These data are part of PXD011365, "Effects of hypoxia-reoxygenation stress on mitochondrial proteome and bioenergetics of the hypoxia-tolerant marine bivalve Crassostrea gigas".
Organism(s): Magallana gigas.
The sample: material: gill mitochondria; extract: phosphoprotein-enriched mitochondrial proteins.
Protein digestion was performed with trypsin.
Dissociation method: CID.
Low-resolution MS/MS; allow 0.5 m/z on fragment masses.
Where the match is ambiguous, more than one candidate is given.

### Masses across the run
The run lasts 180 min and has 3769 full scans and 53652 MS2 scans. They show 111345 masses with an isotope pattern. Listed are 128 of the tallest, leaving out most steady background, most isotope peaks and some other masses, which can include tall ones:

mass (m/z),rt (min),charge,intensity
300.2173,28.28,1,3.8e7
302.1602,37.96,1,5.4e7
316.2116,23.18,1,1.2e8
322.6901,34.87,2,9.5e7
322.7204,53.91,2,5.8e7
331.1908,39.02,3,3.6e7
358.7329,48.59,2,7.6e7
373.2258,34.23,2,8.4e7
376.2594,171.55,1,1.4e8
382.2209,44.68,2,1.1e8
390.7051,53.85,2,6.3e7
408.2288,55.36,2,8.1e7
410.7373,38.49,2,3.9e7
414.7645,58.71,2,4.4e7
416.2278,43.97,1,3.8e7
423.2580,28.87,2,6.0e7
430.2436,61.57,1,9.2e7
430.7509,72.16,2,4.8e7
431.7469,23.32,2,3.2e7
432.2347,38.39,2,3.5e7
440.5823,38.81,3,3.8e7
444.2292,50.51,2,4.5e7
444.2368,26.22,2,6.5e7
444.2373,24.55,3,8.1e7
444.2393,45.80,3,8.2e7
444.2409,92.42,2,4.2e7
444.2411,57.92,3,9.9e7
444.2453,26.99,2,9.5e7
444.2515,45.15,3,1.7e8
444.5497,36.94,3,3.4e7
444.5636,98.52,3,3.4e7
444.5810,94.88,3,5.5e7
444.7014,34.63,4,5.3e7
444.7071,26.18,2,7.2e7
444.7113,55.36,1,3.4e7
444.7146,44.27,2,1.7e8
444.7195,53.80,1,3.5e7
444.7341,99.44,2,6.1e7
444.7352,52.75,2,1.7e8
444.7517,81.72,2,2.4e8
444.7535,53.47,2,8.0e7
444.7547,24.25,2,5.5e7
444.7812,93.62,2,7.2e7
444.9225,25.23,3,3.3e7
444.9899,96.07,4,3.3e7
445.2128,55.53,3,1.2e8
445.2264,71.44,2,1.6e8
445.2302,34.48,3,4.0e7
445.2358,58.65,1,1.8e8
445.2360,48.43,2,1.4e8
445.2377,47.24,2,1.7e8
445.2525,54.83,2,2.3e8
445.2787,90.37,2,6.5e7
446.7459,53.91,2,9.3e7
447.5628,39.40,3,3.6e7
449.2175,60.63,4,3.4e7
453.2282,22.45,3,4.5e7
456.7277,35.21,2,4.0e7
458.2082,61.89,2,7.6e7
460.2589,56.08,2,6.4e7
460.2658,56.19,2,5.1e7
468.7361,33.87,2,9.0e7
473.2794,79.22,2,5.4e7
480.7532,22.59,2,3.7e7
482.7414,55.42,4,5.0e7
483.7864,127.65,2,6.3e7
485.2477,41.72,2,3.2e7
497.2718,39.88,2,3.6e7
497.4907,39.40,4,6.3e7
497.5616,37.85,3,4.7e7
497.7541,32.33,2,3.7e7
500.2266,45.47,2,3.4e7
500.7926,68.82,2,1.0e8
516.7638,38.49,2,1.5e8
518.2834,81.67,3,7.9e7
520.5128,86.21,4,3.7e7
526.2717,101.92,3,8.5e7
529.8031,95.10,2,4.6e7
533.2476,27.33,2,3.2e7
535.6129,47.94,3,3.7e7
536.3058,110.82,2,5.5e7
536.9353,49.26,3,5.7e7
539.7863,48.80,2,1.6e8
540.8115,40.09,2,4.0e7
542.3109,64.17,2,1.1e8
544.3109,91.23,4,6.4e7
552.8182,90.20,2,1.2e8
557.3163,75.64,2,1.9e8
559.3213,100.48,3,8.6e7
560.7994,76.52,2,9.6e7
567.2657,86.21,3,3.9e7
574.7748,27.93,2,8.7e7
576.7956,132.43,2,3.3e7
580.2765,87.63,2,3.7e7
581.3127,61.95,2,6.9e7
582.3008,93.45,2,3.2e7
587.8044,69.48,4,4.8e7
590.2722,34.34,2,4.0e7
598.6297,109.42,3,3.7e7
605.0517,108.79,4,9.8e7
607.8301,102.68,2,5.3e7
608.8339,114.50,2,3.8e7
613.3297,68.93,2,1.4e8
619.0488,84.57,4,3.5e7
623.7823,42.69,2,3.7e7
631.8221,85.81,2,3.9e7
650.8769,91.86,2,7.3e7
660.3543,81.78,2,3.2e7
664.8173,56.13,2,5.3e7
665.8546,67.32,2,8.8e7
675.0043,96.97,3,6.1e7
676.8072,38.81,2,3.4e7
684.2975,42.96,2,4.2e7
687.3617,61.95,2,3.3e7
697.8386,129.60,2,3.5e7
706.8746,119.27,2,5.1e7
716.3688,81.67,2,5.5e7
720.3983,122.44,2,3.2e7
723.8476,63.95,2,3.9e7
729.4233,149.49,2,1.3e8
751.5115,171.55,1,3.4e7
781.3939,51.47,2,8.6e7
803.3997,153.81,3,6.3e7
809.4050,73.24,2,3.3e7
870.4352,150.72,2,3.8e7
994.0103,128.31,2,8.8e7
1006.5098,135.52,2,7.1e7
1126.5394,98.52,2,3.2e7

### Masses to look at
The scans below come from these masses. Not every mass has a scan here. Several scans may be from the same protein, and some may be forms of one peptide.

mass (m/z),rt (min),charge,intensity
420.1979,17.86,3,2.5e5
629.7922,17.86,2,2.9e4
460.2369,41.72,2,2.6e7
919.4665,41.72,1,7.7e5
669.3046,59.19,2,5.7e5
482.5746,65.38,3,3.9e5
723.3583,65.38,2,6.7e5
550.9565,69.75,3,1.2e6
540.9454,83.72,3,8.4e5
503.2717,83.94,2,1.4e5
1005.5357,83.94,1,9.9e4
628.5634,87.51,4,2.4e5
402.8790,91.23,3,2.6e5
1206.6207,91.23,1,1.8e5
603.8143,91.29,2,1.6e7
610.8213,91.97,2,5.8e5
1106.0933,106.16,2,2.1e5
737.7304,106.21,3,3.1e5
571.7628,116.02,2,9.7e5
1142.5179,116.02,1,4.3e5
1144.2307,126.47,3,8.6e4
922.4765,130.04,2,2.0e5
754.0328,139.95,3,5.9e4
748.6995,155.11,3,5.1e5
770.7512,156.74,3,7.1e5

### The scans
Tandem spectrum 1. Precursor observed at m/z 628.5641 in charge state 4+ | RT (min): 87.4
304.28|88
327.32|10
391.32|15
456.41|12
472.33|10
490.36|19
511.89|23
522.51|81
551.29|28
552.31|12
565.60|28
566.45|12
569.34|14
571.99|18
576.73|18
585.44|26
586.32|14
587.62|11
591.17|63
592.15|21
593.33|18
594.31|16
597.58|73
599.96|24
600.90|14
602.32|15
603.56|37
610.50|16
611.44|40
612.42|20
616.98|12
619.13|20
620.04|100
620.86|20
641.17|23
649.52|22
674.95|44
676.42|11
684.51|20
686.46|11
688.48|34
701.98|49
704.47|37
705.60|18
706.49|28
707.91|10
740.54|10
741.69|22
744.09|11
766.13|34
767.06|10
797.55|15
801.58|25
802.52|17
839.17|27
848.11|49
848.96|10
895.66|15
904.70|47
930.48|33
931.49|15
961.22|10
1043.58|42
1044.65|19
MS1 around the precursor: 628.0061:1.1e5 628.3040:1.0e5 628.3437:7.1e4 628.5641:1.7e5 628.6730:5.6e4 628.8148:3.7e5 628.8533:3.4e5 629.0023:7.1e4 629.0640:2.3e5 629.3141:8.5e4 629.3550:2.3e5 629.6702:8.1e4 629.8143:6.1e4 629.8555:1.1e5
Explained peaks: y5 at 591.17; y6 +L at 704.47; y17³⁺ at 620.04; b13²⁺ at 597.58; b17²⁺ at 797.55; b18²⁺ +T at 848.11; b19²⁺ +I at 904.70; b19³⁺ at 603.56; b20²⁺ +L at 961.22; b21³⁺ +T at 674.95; y5 13C at 592.15; y6 13C at 705.60
Possible sequences:
1. KGAGPTAAGESHEDAVDTILTVTDR [0.99]

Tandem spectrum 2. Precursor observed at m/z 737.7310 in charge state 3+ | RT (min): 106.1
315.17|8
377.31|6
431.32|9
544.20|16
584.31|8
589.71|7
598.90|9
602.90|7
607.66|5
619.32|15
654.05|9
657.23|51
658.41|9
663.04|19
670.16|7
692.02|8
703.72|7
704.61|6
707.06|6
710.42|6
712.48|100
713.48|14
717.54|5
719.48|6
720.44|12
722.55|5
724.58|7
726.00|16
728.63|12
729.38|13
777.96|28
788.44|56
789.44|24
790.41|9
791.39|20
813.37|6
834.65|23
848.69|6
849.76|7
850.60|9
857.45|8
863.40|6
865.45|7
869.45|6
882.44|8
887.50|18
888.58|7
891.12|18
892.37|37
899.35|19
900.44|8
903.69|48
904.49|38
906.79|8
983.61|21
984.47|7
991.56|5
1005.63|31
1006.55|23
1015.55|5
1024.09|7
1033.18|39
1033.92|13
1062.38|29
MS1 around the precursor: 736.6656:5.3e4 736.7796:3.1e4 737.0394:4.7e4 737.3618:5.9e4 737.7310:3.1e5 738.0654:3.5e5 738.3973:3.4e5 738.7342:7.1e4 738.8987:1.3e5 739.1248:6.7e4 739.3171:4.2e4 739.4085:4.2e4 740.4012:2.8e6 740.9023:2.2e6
Explained peaks: y4 at 431.32; y5 +I at 544.20; y7 +MI at 788.44; y8 +V at 887.50; y9 +Q at 1015.55; y16²⁺ at 849.76; y17²⁺ +L at 906.79; b10 at 899.35; b13²⁺ +PEA at 598.90; b14²⁺ +Q at 663.04; b15²⁺ +V at 712.48; b17²⁺ +MI at 834.65; b18²⁺ +I at 891.12; b20²⁺ +NA at 983.61; b21²⁺ +V at 1033.18; y8-H2O at 869.45; b13-H2O²⁺ at 589.71; b21-H2O²⁺ at 1024.09; y6 or b8 at 657.23; y14²⁺ or b16²⁺ at 777.96; y7 13C at 789.44; y8 13C at 888.58; b10 13C at 900.44
Possible sequences:
1. LGAASLGSNQPEAQVMIINAVK [0.90]

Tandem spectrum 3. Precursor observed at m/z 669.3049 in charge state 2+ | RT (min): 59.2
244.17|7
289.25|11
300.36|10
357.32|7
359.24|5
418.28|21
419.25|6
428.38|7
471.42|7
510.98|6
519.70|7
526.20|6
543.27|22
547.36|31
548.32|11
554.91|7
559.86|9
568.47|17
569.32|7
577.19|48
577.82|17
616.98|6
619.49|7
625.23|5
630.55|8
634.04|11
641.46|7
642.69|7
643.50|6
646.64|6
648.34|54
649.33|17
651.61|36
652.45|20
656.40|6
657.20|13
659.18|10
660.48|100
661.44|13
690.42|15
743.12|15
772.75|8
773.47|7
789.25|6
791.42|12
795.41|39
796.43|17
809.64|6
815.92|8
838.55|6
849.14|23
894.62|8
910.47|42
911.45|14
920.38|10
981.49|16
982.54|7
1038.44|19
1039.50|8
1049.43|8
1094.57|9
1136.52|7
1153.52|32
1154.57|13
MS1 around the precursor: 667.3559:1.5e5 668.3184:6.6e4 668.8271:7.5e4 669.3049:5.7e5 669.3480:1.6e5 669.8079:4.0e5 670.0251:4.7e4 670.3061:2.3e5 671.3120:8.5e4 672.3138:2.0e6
Explained peaks: y2 +NR at 289.25; y3 +E at 418.28; y4 +E at 547.36; y5 +T at 648.34; y6 +F at 795.41; y7 +D at 910.47; y8 +Q at 1038.44; y8²⁺ at 519.70; y9 +D at 1153.52; y9²⁺ at 577.19; y10²⁺ +L at 634.04; b3 +ALD at 300.36; b4 +Q at 428.38; b5 +D at 543.27; b6 +F at 690.42; b7 +T at 791.42; b8 +E at 920.38; b9 +E at 1049.43; y9-NH3 at 1136.52; y9-H2O²⁺ at 568.47; b5-NH3 at 526.20; b7-H2O at 773.47; prec-H2O²⁺ at 660.48; y3 13C at 419.25; y4 13C at 548.32; y5 13C at 649.33; y6 13C at 796.43; y7 13C at 911.45; y8 13C at 1039.50; y9 13C at 1154.57
Possible sequences:
1. ALDQDFTEENR [0.99]

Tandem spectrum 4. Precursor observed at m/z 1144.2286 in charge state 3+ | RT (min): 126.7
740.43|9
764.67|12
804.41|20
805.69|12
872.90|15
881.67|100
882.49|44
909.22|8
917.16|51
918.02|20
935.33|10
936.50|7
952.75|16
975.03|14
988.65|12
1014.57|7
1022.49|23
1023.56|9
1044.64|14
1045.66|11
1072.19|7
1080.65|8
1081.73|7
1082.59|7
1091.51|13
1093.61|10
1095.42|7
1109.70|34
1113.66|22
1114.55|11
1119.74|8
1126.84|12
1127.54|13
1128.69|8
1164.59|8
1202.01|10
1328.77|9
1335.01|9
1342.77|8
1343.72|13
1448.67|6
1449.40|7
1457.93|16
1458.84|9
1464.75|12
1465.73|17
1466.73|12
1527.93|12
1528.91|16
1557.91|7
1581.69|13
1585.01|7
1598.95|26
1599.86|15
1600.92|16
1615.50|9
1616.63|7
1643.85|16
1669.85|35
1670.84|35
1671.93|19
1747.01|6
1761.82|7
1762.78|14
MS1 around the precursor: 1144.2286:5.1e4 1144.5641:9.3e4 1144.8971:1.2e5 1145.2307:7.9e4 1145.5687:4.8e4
Explained peaks: y7 at 804.41; y8 +M at 935.33; y9 +S at 1022.49; y10 +A at 1093.61; y11 +A at 1164.59; y14 +GDQ at 1464.75; y17 +PTV at 1761.82; y17²⁺ at 881.67; y18²⁺ +A at 917.16; y19²⁺ +A at 952.75; y22²⁺ +ANA at 1080.65; b9 at 1014.57; b10 +V at 1113.66; b13 +SAA at 1342.77; b15 +NA at 1527.93; b16 +A at 1598.95; b17 +A at 1669.85; b31²⁺ at 1557.91; b20-H2O²⁺ at 975.03; y8 13C at 936.50; y9 13C at 1023.56; b10 13C at 1114.55; b16 13C at 1599.86; b17 13C at 1670.84
Possible sequences:
1. EFIQPASQLVSAANAAAPTVGDQAASMNMNQAVK [0.90]

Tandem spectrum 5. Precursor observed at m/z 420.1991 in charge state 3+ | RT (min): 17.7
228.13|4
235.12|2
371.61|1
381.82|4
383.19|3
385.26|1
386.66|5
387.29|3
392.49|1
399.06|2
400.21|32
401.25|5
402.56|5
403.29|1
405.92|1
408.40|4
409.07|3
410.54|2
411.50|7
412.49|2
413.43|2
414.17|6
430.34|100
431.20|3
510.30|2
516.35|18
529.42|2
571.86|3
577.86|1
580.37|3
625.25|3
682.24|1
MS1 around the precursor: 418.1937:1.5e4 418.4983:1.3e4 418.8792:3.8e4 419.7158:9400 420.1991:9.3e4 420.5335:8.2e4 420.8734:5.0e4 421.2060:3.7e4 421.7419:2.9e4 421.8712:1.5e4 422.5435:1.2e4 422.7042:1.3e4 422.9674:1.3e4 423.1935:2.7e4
Explained peaks: y3 +YAR at 409.07; y4 +T at 510.30; y5 +D at 625.25; y6²⁺ +H at 381.82; y7²⁺ +P at 430.34; y9²⁺ +GD at 516.35; y10²⁺ +Q at 580.37; b4 at 400.21; b4-NH3 at 383.19; b4 13C at 401.25
Possible sequences:
1. VQGDPHDTYAR [0.99]

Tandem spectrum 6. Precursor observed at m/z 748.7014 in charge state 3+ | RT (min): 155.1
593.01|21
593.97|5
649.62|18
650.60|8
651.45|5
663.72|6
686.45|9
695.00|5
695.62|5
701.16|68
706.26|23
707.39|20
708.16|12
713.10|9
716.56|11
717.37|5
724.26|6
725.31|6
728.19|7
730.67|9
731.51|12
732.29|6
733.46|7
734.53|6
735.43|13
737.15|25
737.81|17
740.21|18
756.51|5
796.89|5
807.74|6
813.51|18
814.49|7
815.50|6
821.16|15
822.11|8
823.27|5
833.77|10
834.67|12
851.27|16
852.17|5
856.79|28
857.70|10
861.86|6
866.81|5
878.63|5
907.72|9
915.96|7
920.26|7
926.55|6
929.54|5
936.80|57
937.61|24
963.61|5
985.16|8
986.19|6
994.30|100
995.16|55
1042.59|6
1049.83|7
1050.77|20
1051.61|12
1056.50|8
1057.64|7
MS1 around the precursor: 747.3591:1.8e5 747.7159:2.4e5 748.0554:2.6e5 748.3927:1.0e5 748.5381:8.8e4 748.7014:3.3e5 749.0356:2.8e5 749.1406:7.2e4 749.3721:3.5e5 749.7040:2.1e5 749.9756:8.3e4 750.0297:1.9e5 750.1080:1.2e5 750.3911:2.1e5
Explained peaks: y6 at 756.51; y7 +G at 813.51; y9 +NE at 1056.50; y10²⁺ +K at 593.01; y11²⁺ +I at 649.62; y12²⁺ +I at 706.26; y14²⁺ +MV at 821.16; y15²⁺ +A at 856.79; y16²⁺ +C[+57.0215] at 936.80; y17²⁺ +D at 994.30; y18²⁺ +L at 1050.77; y18³⁺ at 701.16; b7 at 735.43; b13²⁺ at 716.56; y7 13C at 814.49
Possible sequences:
1. GSLDC[+57.0215]AMVIIKNEGFMSLMK [0.99]

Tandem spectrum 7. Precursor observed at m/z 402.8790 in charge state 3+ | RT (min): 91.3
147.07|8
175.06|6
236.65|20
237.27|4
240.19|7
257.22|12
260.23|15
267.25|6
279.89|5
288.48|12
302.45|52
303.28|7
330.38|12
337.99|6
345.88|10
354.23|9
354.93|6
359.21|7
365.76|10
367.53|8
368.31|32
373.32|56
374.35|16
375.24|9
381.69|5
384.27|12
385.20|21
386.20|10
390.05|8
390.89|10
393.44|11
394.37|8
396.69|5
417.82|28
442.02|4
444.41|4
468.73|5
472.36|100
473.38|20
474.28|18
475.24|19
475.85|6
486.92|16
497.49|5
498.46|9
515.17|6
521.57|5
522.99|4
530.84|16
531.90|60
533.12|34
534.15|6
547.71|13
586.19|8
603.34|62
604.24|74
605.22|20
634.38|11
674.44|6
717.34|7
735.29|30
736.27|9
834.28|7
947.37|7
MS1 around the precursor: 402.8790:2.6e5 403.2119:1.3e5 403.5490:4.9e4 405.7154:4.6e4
Relative to scan 6, this peptide measures about 1037.47 Da lighter. Shared peaks include scan 6's b7. Shifted by that mass, divided by the ion's charge: scan 6's y14²⁺ to 302.45 (y5²⁺ here), y15²⁺ to 337.99 (y6²⁺ here), y17²⁺ to 475.24 (y8²⁺ here), y18²⁺ to 531.90 (y9²⁺ here).
Explained peaks: y1 +K at 147.07; y2 +I at 260.23; y3 +I at 373.32; y4 +V at 472.36; y4²⁺ at 236.65; y5 +M at 603.34; y5²⁺ at 302.45; y6 +A at 674.44; y6²⁺ at 337.99; y8²⁺ +DC[+57.0215] at 475.24; y9²⁺ +L at 531.90; b5²⁺ at 267.25; b6 +A at 604.24; b7 +M at 735.29; b7²⁺ at 368.31; b8 +V at 834.28; b9 +I at 947.37; b10²⁺ +I at 530.84; b3-H2O at 240.19; b5-H2O at 515.17; b6-H2O at 586.19; b7-H2O at 717.34; b7-H2O²⁺ at 359.21; b8²⁺ or y7²⁺ at 417.82; y3 13C at 374.35; y4 13C at 473.38; b6 13C at 605.22; b7 13C at 736.27
Possible sequences:
1. GSLDC[+57.0215]AMVIIK [0.99]

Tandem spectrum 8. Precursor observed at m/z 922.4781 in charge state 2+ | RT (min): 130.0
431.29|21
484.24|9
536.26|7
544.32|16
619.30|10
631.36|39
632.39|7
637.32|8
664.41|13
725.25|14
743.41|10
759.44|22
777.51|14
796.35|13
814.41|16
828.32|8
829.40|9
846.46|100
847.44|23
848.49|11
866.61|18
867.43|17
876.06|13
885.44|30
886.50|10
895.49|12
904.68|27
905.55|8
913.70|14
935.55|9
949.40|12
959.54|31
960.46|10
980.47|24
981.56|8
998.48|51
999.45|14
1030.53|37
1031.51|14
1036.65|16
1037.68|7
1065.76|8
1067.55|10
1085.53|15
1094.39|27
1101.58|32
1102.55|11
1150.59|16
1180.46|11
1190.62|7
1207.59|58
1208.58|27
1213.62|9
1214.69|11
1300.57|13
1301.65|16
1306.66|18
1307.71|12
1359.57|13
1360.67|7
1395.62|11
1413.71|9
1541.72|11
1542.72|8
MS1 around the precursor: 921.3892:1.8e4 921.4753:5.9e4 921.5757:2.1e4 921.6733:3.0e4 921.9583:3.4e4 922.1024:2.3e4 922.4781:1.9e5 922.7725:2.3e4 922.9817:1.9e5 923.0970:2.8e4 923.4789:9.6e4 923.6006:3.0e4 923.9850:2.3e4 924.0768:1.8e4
Explained peaks: y3 +QQR at 431.29; y4 +L at 544.32; y5 +S at 631.36; y6 +Q at 759.44; y7 +S at 846.46; y8 +I at 959.54; y9 +A at 1030.53; y10 +A at 1101.58; y11 +L at 1214.69; y12 +S at 1301.65; b7 at 743.41; b8 +A at 814.41; b9 +A at 885.44; b10 +I at 998.48; b11 +S at 1085.53; b12 +Q at 1213.62; b13 +S at 1300.57; b14 +L at 1413.71; b15 +Q at 1541.72; y7-H2O at 828.32; y7-NH3 at 829.40; b8-H2O at 796.35; b10-H2O at 980.47; b11-H2O at 1067.55; b14-H2O at 1395.62; prec-H2O²⁺ at 913.70; y5 13C at 632.39; y7 13C at 847.44; b9 13C at 886.50; y8 13C at 960.46; b10-H2O 13C at 981.56; b10 13C at 999.45; y9 13C at 1031.51; y10 13C at 1102.55; b15 13C at 1542.72
Possible sequences:
1. DLDQASLAAISQSLQQR [0.99]

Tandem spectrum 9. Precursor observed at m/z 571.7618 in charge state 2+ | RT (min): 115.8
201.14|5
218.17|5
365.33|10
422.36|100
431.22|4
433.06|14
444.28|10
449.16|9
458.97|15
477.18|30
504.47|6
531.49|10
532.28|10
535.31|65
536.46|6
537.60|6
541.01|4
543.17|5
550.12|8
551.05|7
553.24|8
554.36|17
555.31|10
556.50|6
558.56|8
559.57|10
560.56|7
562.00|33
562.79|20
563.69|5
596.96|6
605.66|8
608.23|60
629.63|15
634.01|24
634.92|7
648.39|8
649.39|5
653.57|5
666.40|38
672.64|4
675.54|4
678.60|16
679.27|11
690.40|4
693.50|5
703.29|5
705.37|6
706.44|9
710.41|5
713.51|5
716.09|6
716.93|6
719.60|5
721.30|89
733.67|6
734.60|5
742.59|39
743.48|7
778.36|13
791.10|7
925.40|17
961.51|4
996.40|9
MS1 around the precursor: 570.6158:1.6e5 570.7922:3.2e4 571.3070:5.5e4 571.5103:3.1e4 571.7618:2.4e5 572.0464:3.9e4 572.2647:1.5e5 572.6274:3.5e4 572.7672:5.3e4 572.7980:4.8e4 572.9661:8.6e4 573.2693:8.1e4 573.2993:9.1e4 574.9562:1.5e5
Explained peaks: y2 +AK at 218.17; y3 +F at 365.33; y4 +G at 422.36; y5 +L at 535.31; y6 +M at 666.40; y8²⁺ +SY at 458.97; b4 at 477.18; b5 +M at 608.23; b6 +L at 721.30; b7 +G at 778.36; b8 +F at 925.40; b9 +A at 996.40; y2-NH3 at 201.14; y6-H2O at 648.39; b6-H2O at 703.29; a4 at 449.16; y5 13C at 536.46
Possible sequences:
1. [-17.0265]-QDSYMLGFAK [0.99]

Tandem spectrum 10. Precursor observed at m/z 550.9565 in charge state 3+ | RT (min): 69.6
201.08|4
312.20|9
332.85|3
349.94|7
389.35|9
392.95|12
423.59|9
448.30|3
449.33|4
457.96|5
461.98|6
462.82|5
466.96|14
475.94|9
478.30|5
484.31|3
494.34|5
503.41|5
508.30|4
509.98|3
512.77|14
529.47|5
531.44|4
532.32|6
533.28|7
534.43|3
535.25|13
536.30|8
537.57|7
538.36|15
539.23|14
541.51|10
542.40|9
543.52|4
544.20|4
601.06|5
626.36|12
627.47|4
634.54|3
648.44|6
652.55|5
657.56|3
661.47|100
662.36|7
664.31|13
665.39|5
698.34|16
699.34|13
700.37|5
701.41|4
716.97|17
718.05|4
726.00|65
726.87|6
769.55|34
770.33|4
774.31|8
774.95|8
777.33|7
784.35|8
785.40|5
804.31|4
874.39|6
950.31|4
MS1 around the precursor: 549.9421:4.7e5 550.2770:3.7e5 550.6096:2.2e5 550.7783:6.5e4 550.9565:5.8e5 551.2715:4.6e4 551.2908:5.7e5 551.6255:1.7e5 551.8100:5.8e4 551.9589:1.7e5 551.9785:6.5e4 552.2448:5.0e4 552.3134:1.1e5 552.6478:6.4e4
Explained peaks: -
Possible sequences: no peptide assigned

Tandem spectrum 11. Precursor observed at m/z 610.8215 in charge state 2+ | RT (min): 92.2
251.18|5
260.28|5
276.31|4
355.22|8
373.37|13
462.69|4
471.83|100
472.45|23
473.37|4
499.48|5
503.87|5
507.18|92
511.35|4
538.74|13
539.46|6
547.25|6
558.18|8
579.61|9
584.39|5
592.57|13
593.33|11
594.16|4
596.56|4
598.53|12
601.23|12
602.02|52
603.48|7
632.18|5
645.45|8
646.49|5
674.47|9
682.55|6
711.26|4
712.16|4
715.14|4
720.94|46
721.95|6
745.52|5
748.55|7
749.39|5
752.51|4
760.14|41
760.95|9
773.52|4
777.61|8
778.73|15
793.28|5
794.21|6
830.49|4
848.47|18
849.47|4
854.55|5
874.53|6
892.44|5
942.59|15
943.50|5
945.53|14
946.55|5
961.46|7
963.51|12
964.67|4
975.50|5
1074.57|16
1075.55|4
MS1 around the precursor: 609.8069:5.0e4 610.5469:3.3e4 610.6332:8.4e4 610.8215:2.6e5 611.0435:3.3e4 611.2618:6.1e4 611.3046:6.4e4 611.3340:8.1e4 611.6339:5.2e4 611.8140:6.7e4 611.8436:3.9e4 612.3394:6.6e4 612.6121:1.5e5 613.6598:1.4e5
Against scan 7, this peptide measures about 14.01 Da heavier. The peaks in common include that scan's y2, y3, y4, y5 and y6. Moved by the same mass, divided by the ion's charge: that scan's b7 to 749.39, b9 to 961.46, y9²⁺ to 538.74.
Explained peaks: y2 +IK at 260.28; y3 +I at 373.37; y4 +V at 472.45; y5 +M at 603.48; y6 +A at 674.47; y8 +DC[+71.0371] at 963.51; y9²⁺ +L at 538.74; b5 at 547.25; b7 +AM at 749.39; b9 +VI at 961.46; b10 +I at 1074.57; y8-H2O at 945.53; b4-H2O at 355.22; b8 or y7 at 848.47; prec-H2O²⁺ at 602.02; y4 13C at 473.37; y8 13C at 964.67; b10 13C at 1075.55
Possible sequences:
1. GSLDC[+71.0371]AMVIIK [0.70]
2. anything else [0.30]

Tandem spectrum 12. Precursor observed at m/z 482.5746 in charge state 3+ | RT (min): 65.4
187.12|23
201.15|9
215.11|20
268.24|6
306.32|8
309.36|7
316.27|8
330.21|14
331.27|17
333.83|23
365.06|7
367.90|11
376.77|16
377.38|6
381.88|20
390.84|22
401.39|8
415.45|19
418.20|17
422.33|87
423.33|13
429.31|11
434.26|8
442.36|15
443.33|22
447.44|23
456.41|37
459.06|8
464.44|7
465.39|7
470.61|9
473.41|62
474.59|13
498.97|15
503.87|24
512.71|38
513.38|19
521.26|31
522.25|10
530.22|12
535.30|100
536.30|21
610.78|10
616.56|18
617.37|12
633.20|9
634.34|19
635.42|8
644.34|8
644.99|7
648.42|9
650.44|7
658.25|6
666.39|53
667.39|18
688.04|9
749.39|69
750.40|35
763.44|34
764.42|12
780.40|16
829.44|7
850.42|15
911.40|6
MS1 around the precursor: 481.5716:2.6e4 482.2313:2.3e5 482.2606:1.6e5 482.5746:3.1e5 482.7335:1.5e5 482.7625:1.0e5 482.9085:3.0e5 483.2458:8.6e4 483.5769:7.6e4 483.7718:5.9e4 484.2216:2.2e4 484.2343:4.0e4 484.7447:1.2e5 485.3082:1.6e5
Relative to scan 9, this peptide measures about 303.19 Da heavier. The peaks in common include scan 9's y4, y5 and y6. Shifted by that mass: that scan's b4 to 780.40 (b7 here), b5 to 911.40 (b8 here).
Explained peaks: y4 at 422.33; y5 +L at 535.30; y5²⁺ at 268.24; y6 +M at 666.39; y6²⁺ at 333.83; y7 +Y at 829.44; y11²⁺ at 644.34; y12²⁺ +S at 688.04; b5 at 530.22; b6²⁺ +S at 309.36; b7 +Y at 780.40; b7²⁺ at 390.84; b8 +M at 911.40; b8²⁺ at 456.41; b9²⁺ +L at 512.71; b12²⁺ +GFA at 650.44; y2-NH3 at 201.15; b7-H2O²⁺ at 381.88; b8-H2O²⁺ at 447.44; y7²⁺ or b4 at 415.45; y4 13C at 423.33; y5 13C at 536.30; y6 13C at 667.39
Possible sequences:
1. ASKQDSYMLGFAK [0.99]

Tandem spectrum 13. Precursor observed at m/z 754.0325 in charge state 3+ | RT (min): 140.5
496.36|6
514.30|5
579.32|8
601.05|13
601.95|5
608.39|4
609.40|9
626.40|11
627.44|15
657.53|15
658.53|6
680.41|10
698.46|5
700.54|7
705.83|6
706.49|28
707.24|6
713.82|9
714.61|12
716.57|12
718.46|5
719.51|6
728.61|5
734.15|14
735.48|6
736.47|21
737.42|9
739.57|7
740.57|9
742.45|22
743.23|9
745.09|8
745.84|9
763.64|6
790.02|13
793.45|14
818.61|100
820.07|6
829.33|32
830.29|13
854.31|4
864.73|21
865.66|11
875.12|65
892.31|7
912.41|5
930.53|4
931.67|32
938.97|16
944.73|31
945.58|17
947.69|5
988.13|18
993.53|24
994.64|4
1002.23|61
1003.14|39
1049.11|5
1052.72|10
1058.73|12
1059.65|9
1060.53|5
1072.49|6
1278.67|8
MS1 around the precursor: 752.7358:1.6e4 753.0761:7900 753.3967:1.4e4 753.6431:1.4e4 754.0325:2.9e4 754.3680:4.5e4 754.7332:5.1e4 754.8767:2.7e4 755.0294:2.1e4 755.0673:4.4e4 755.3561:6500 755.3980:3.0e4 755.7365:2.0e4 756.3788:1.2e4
Against scan 6, the neutral mass is about 15.99 Da heavier. Shared peaks include that scan's b13²⁺. Shifted by that mass, divided by the ion's charge: scan 6's y7 to 829.33, y9 to 1072.49, y10²⁺ to 601.05, y11²⁺ to 657.53, y12²⁺ to 713.82.
Explained peaks: y7 at 829.33; y9 +NE at 1072.49; y10²⁺ +K at 601.05; y11²⁺ +I at 657.53; y12²⁺ +I at 713.82; y13²⁺ +V at 763.64; y15²⁺ +AM at 864.73; y16²⁺ +C[+57.0215] at 944.73; y17²⁺ +D at 1002.23; y18²⁺ +L at 1058.73; b13²⁺ at 716.57; b14²⁺ +G at 745.09; b15²⁺ +F at 818.61; y7 13C at 830.29
Possible sequences:
1. GSLDC[+57.0215]AMVIIKNEGFM[+15.9949]SLMK [0.55]
2. GSLDC[+57.0215]AMVIIKNEGFMSLM[+15.9949]K [0.40]

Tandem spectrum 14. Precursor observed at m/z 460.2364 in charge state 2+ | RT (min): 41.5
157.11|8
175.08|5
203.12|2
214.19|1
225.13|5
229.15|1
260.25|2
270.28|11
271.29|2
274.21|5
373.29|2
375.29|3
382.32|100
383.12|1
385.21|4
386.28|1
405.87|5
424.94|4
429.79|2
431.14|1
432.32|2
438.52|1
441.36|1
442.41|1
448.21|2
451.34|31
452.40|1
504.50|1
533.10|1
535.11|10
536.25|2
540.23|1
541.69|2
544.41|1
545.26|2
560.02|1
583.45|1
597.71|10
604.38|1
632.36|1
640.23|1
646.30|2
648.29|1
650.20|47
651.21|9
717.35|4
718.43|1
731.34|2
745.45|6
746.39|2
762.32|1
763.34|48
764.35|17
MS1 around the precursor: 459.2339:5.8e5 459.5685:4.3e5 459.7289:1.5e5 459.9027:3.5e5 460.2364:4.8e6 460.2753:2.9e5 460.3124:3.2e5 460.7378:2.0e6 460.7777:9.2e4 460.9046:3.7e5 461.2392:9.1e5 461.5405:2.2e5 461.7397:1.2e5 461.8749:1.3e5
Explained peaks: y1 +R at 175.08; y2 +V at 274.21; y3 +T at 375.29; y4 +C[+57.0215] at 535.11; y5 +D at 650.20; y6 +I at 763.34; y6²⁺ at 382.32; b2 +GV at 157.11; b3 +I at 270.28; b4 +D at 385.21; b5 +C[+57.0215] at 545.26; b6 +T at 646.30; a7 at 717.35; prec-H2O²⁺ at 451.34; y4 13C at 536.25; y5 13C at 651.21; y6 13C at 764.35
Possible sequences:
1. GVIDC[+57.0215]TVR [0.99]

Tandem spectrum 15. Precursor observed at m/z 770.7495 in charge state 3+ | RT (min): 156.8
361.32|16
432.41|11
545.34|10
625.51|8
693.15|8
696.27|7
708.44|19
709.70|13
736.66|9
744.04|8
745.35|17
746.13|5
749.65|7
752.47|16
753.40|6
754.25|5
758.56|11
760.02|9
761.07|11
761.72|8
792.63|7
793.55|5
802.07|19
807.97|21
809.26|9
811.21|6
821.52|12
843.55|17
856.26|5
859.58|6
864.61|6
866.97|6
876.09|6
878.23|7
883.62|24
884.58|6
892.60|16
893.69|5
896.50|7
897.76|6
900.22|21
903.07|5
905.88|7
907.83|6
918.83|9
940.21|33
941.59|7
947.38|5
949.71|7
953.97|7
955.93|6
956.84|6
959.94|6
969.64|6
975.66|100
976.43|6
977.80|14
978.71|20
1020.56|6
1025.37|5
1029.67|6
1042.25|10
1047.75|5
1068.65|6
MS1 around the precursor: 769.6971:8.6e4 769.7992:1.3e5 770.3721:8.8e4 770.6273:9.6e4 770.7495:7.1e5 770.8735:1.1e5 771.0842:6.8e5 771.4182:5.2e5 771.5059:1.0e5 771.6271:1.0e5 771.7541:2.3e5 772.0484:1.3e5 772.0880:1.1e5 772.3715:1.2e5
Explained peaks: y2 +WR at 361.32; y3 +A at 432.41; y4 +I at 545.34; y5 +Y at 708.44; y6 +L at 821.52; y7 +A at 892.60; y8 +Q at 1020.56; y13²⁺ at 807.97; y14²⁺ +A at 843.55; y15²⁺ +L at 900.22; y16²⁺ +V at 949.71; y19²⁺ +GAG at 1042.25; b8 at 625.51; b16²⁺ at 745.35; b17²⁺ +L at 802.07; b18²⁺ +Y at 883.62; b19²⁺ +I at 940.21; b20²⁺ +A at 975.66; b16-H2O²⁺ at 736.66; y7 13C at 893.69
Possible sequences:
1. GVAGAGVLAGFDKFQALYIAWR [0.99]

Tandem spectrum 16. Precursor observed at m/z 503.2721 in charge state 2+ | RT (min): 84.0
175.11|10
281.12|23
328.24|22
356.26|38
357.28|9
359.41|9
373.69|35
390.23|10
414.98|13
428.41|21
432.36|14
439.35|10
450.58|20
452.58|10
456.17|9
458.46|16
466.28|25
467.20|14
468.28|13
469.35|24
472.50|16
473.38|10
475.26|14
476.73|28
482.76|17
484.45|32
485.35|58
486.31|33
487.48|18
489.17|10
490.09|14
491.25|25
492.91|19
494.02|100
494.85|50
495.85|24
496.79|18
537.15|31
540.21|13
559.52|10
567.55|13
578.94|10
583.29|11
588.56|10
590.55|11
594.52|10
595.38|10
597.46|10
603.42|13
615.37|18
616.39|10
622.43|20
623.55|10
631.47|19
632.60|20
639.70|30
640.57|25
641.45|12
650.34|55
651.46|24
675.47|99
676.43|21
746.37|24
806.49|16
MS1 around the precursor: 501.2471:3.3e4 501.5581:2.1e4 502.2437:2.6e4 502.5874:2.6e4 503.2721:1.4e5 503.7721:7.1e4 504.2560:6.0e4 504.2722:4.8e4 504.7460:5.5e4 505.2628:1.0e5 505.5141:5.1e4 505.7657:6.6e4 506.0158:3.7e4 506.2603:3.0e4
Explained peaks: y4 at 466.28; y5 +A at 537.15; y6 +L at 650.34; y8 +GV at 806.49; y9²⁺ +A at 439.35; b5 at 356.26; b6 +L at 469.35; b8 +AG at 597.46; prec-H2O²⁺ at 494.02; b5 13C at 357.28; y6 13C at 651.46
Possible sequences:
1. AGAGVLAGFDK [0.99]

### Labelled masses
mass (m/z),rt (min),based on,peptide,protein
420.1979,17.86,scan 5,VQGDPHDTYAR,Talin-1 (A0A8W8NQ89)
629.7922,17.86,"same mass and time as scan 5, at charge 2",VQGDPHDTYAR,Talin-1 (A0A8W8NQ89)
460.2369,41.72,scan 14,GVIDC[+57.0215]TVR,ADP/ATP translocase (K1R0Y9)
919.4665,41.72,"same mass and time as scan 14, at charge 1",GVIDC[+57.0215]TVR,ADP/ATP translocase (K1R0Y9)
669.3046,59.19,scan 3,ALDQDFTEENR,Talin-1 (A0A8W8NQ89)
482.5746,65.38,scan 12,ASKQDSYMLGFAK,ADP/ATP translocase (K1R0Y9)
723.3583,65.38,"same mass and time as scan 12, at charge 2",ASKQDSYMLGFAK,ADP/ATP translocase (K1R0Y9)
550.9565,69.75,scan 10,not assigned,-
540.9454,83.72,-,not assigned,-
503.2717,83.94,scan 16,AGAGVLAGFDK,ADP/ATP translocase (K1R0Y9)
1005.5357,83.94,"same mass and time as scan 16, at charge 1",AGAGVLAGFDK,ADP/ATP translocase (K1R0Y9)
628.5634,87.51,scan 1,KGAGPTAAGESHEDAVDTILTVTDR,Talin-1 (A0A8W8NQ89)
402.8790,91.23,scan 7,GSLDC[+57.0215]AMVIIK,ADP/ATP translocase (K1R0Y9)
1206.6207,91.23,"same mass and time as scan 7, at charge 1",GSLDC[+57.0215]AMVIIK,ADP/ATP translocase (K1R0Y9)
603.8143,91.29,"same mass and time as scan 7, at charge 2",GSLDC[+57.0215]AMVIIK,ADP/ATP translocase (K1R0Y9)
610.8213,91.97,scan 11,GSLDC[+71.0371]AMVIIK (uncertain),"ADP/ATP translocase (K1R0Y9), if the peptide is right"
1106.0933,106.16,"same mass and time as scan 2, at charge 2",LGAASLGSNQPEAQVMIINAVK,Talin-1 (A0A8W8NQ89)
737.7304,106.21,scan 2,LGAASLGSNQPEAQVMIINAVK,Talin-1 (A0A8W8NQ89)
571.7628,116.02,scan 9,[-17.0265]-QDSYMLGFAK,ADP/ATP translocase (K1R0Y9)
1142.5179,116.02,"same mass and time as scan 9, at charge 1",[-17.0265]-QDSYMLGFAK,ADP/ATP translocase (K1R0Y9)
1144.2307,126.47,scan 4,EFIQPASQLVSAANAAAPTVGDQAASMNMNQAVK,Talin-1 (A0A8W8NQ89)
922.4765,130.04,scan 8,DLDQASLAAISQSLQQR,Talin-1 (A0A8W8NQ89)
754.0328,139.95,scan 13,GSLDC[+57.0215]AMVIIKNEGFM[+15.9949]SLMK (site uncertain),ADP/ATP translocase (K1R0Y9)
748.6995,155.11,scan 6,GSLDC[+57.0215]AMVIIKNEGFMSLMK,ADP/ATP translocase (K1R0Y9)
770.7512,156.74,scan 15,GVAGAGVLAGFDKFQALYIAWR,ADP/ATP translocase (K1R0Y9)

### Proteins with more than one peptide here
- Scans 1, 2, 3, 4, 5 and 8: 6 peptides of Talin-1 (A0A8W8NQ89, Magallana gigas). These scans cover residues 774-798, 978-1011, 1531-1541, 1660-1676, 1923-1933 and 2050-2071 of its 2537 residues.
- Scans 6, 7, 9, 12, 13, 14, 15 and 16: 7 peptides of ADP/ATP translocase (CGI_10025401, K1R0Y9, Magallana gigas). These scans cover residues 54-61, 102-114, 251-270 and 279-300 of its 306 residues. Scan 11 may belong here too.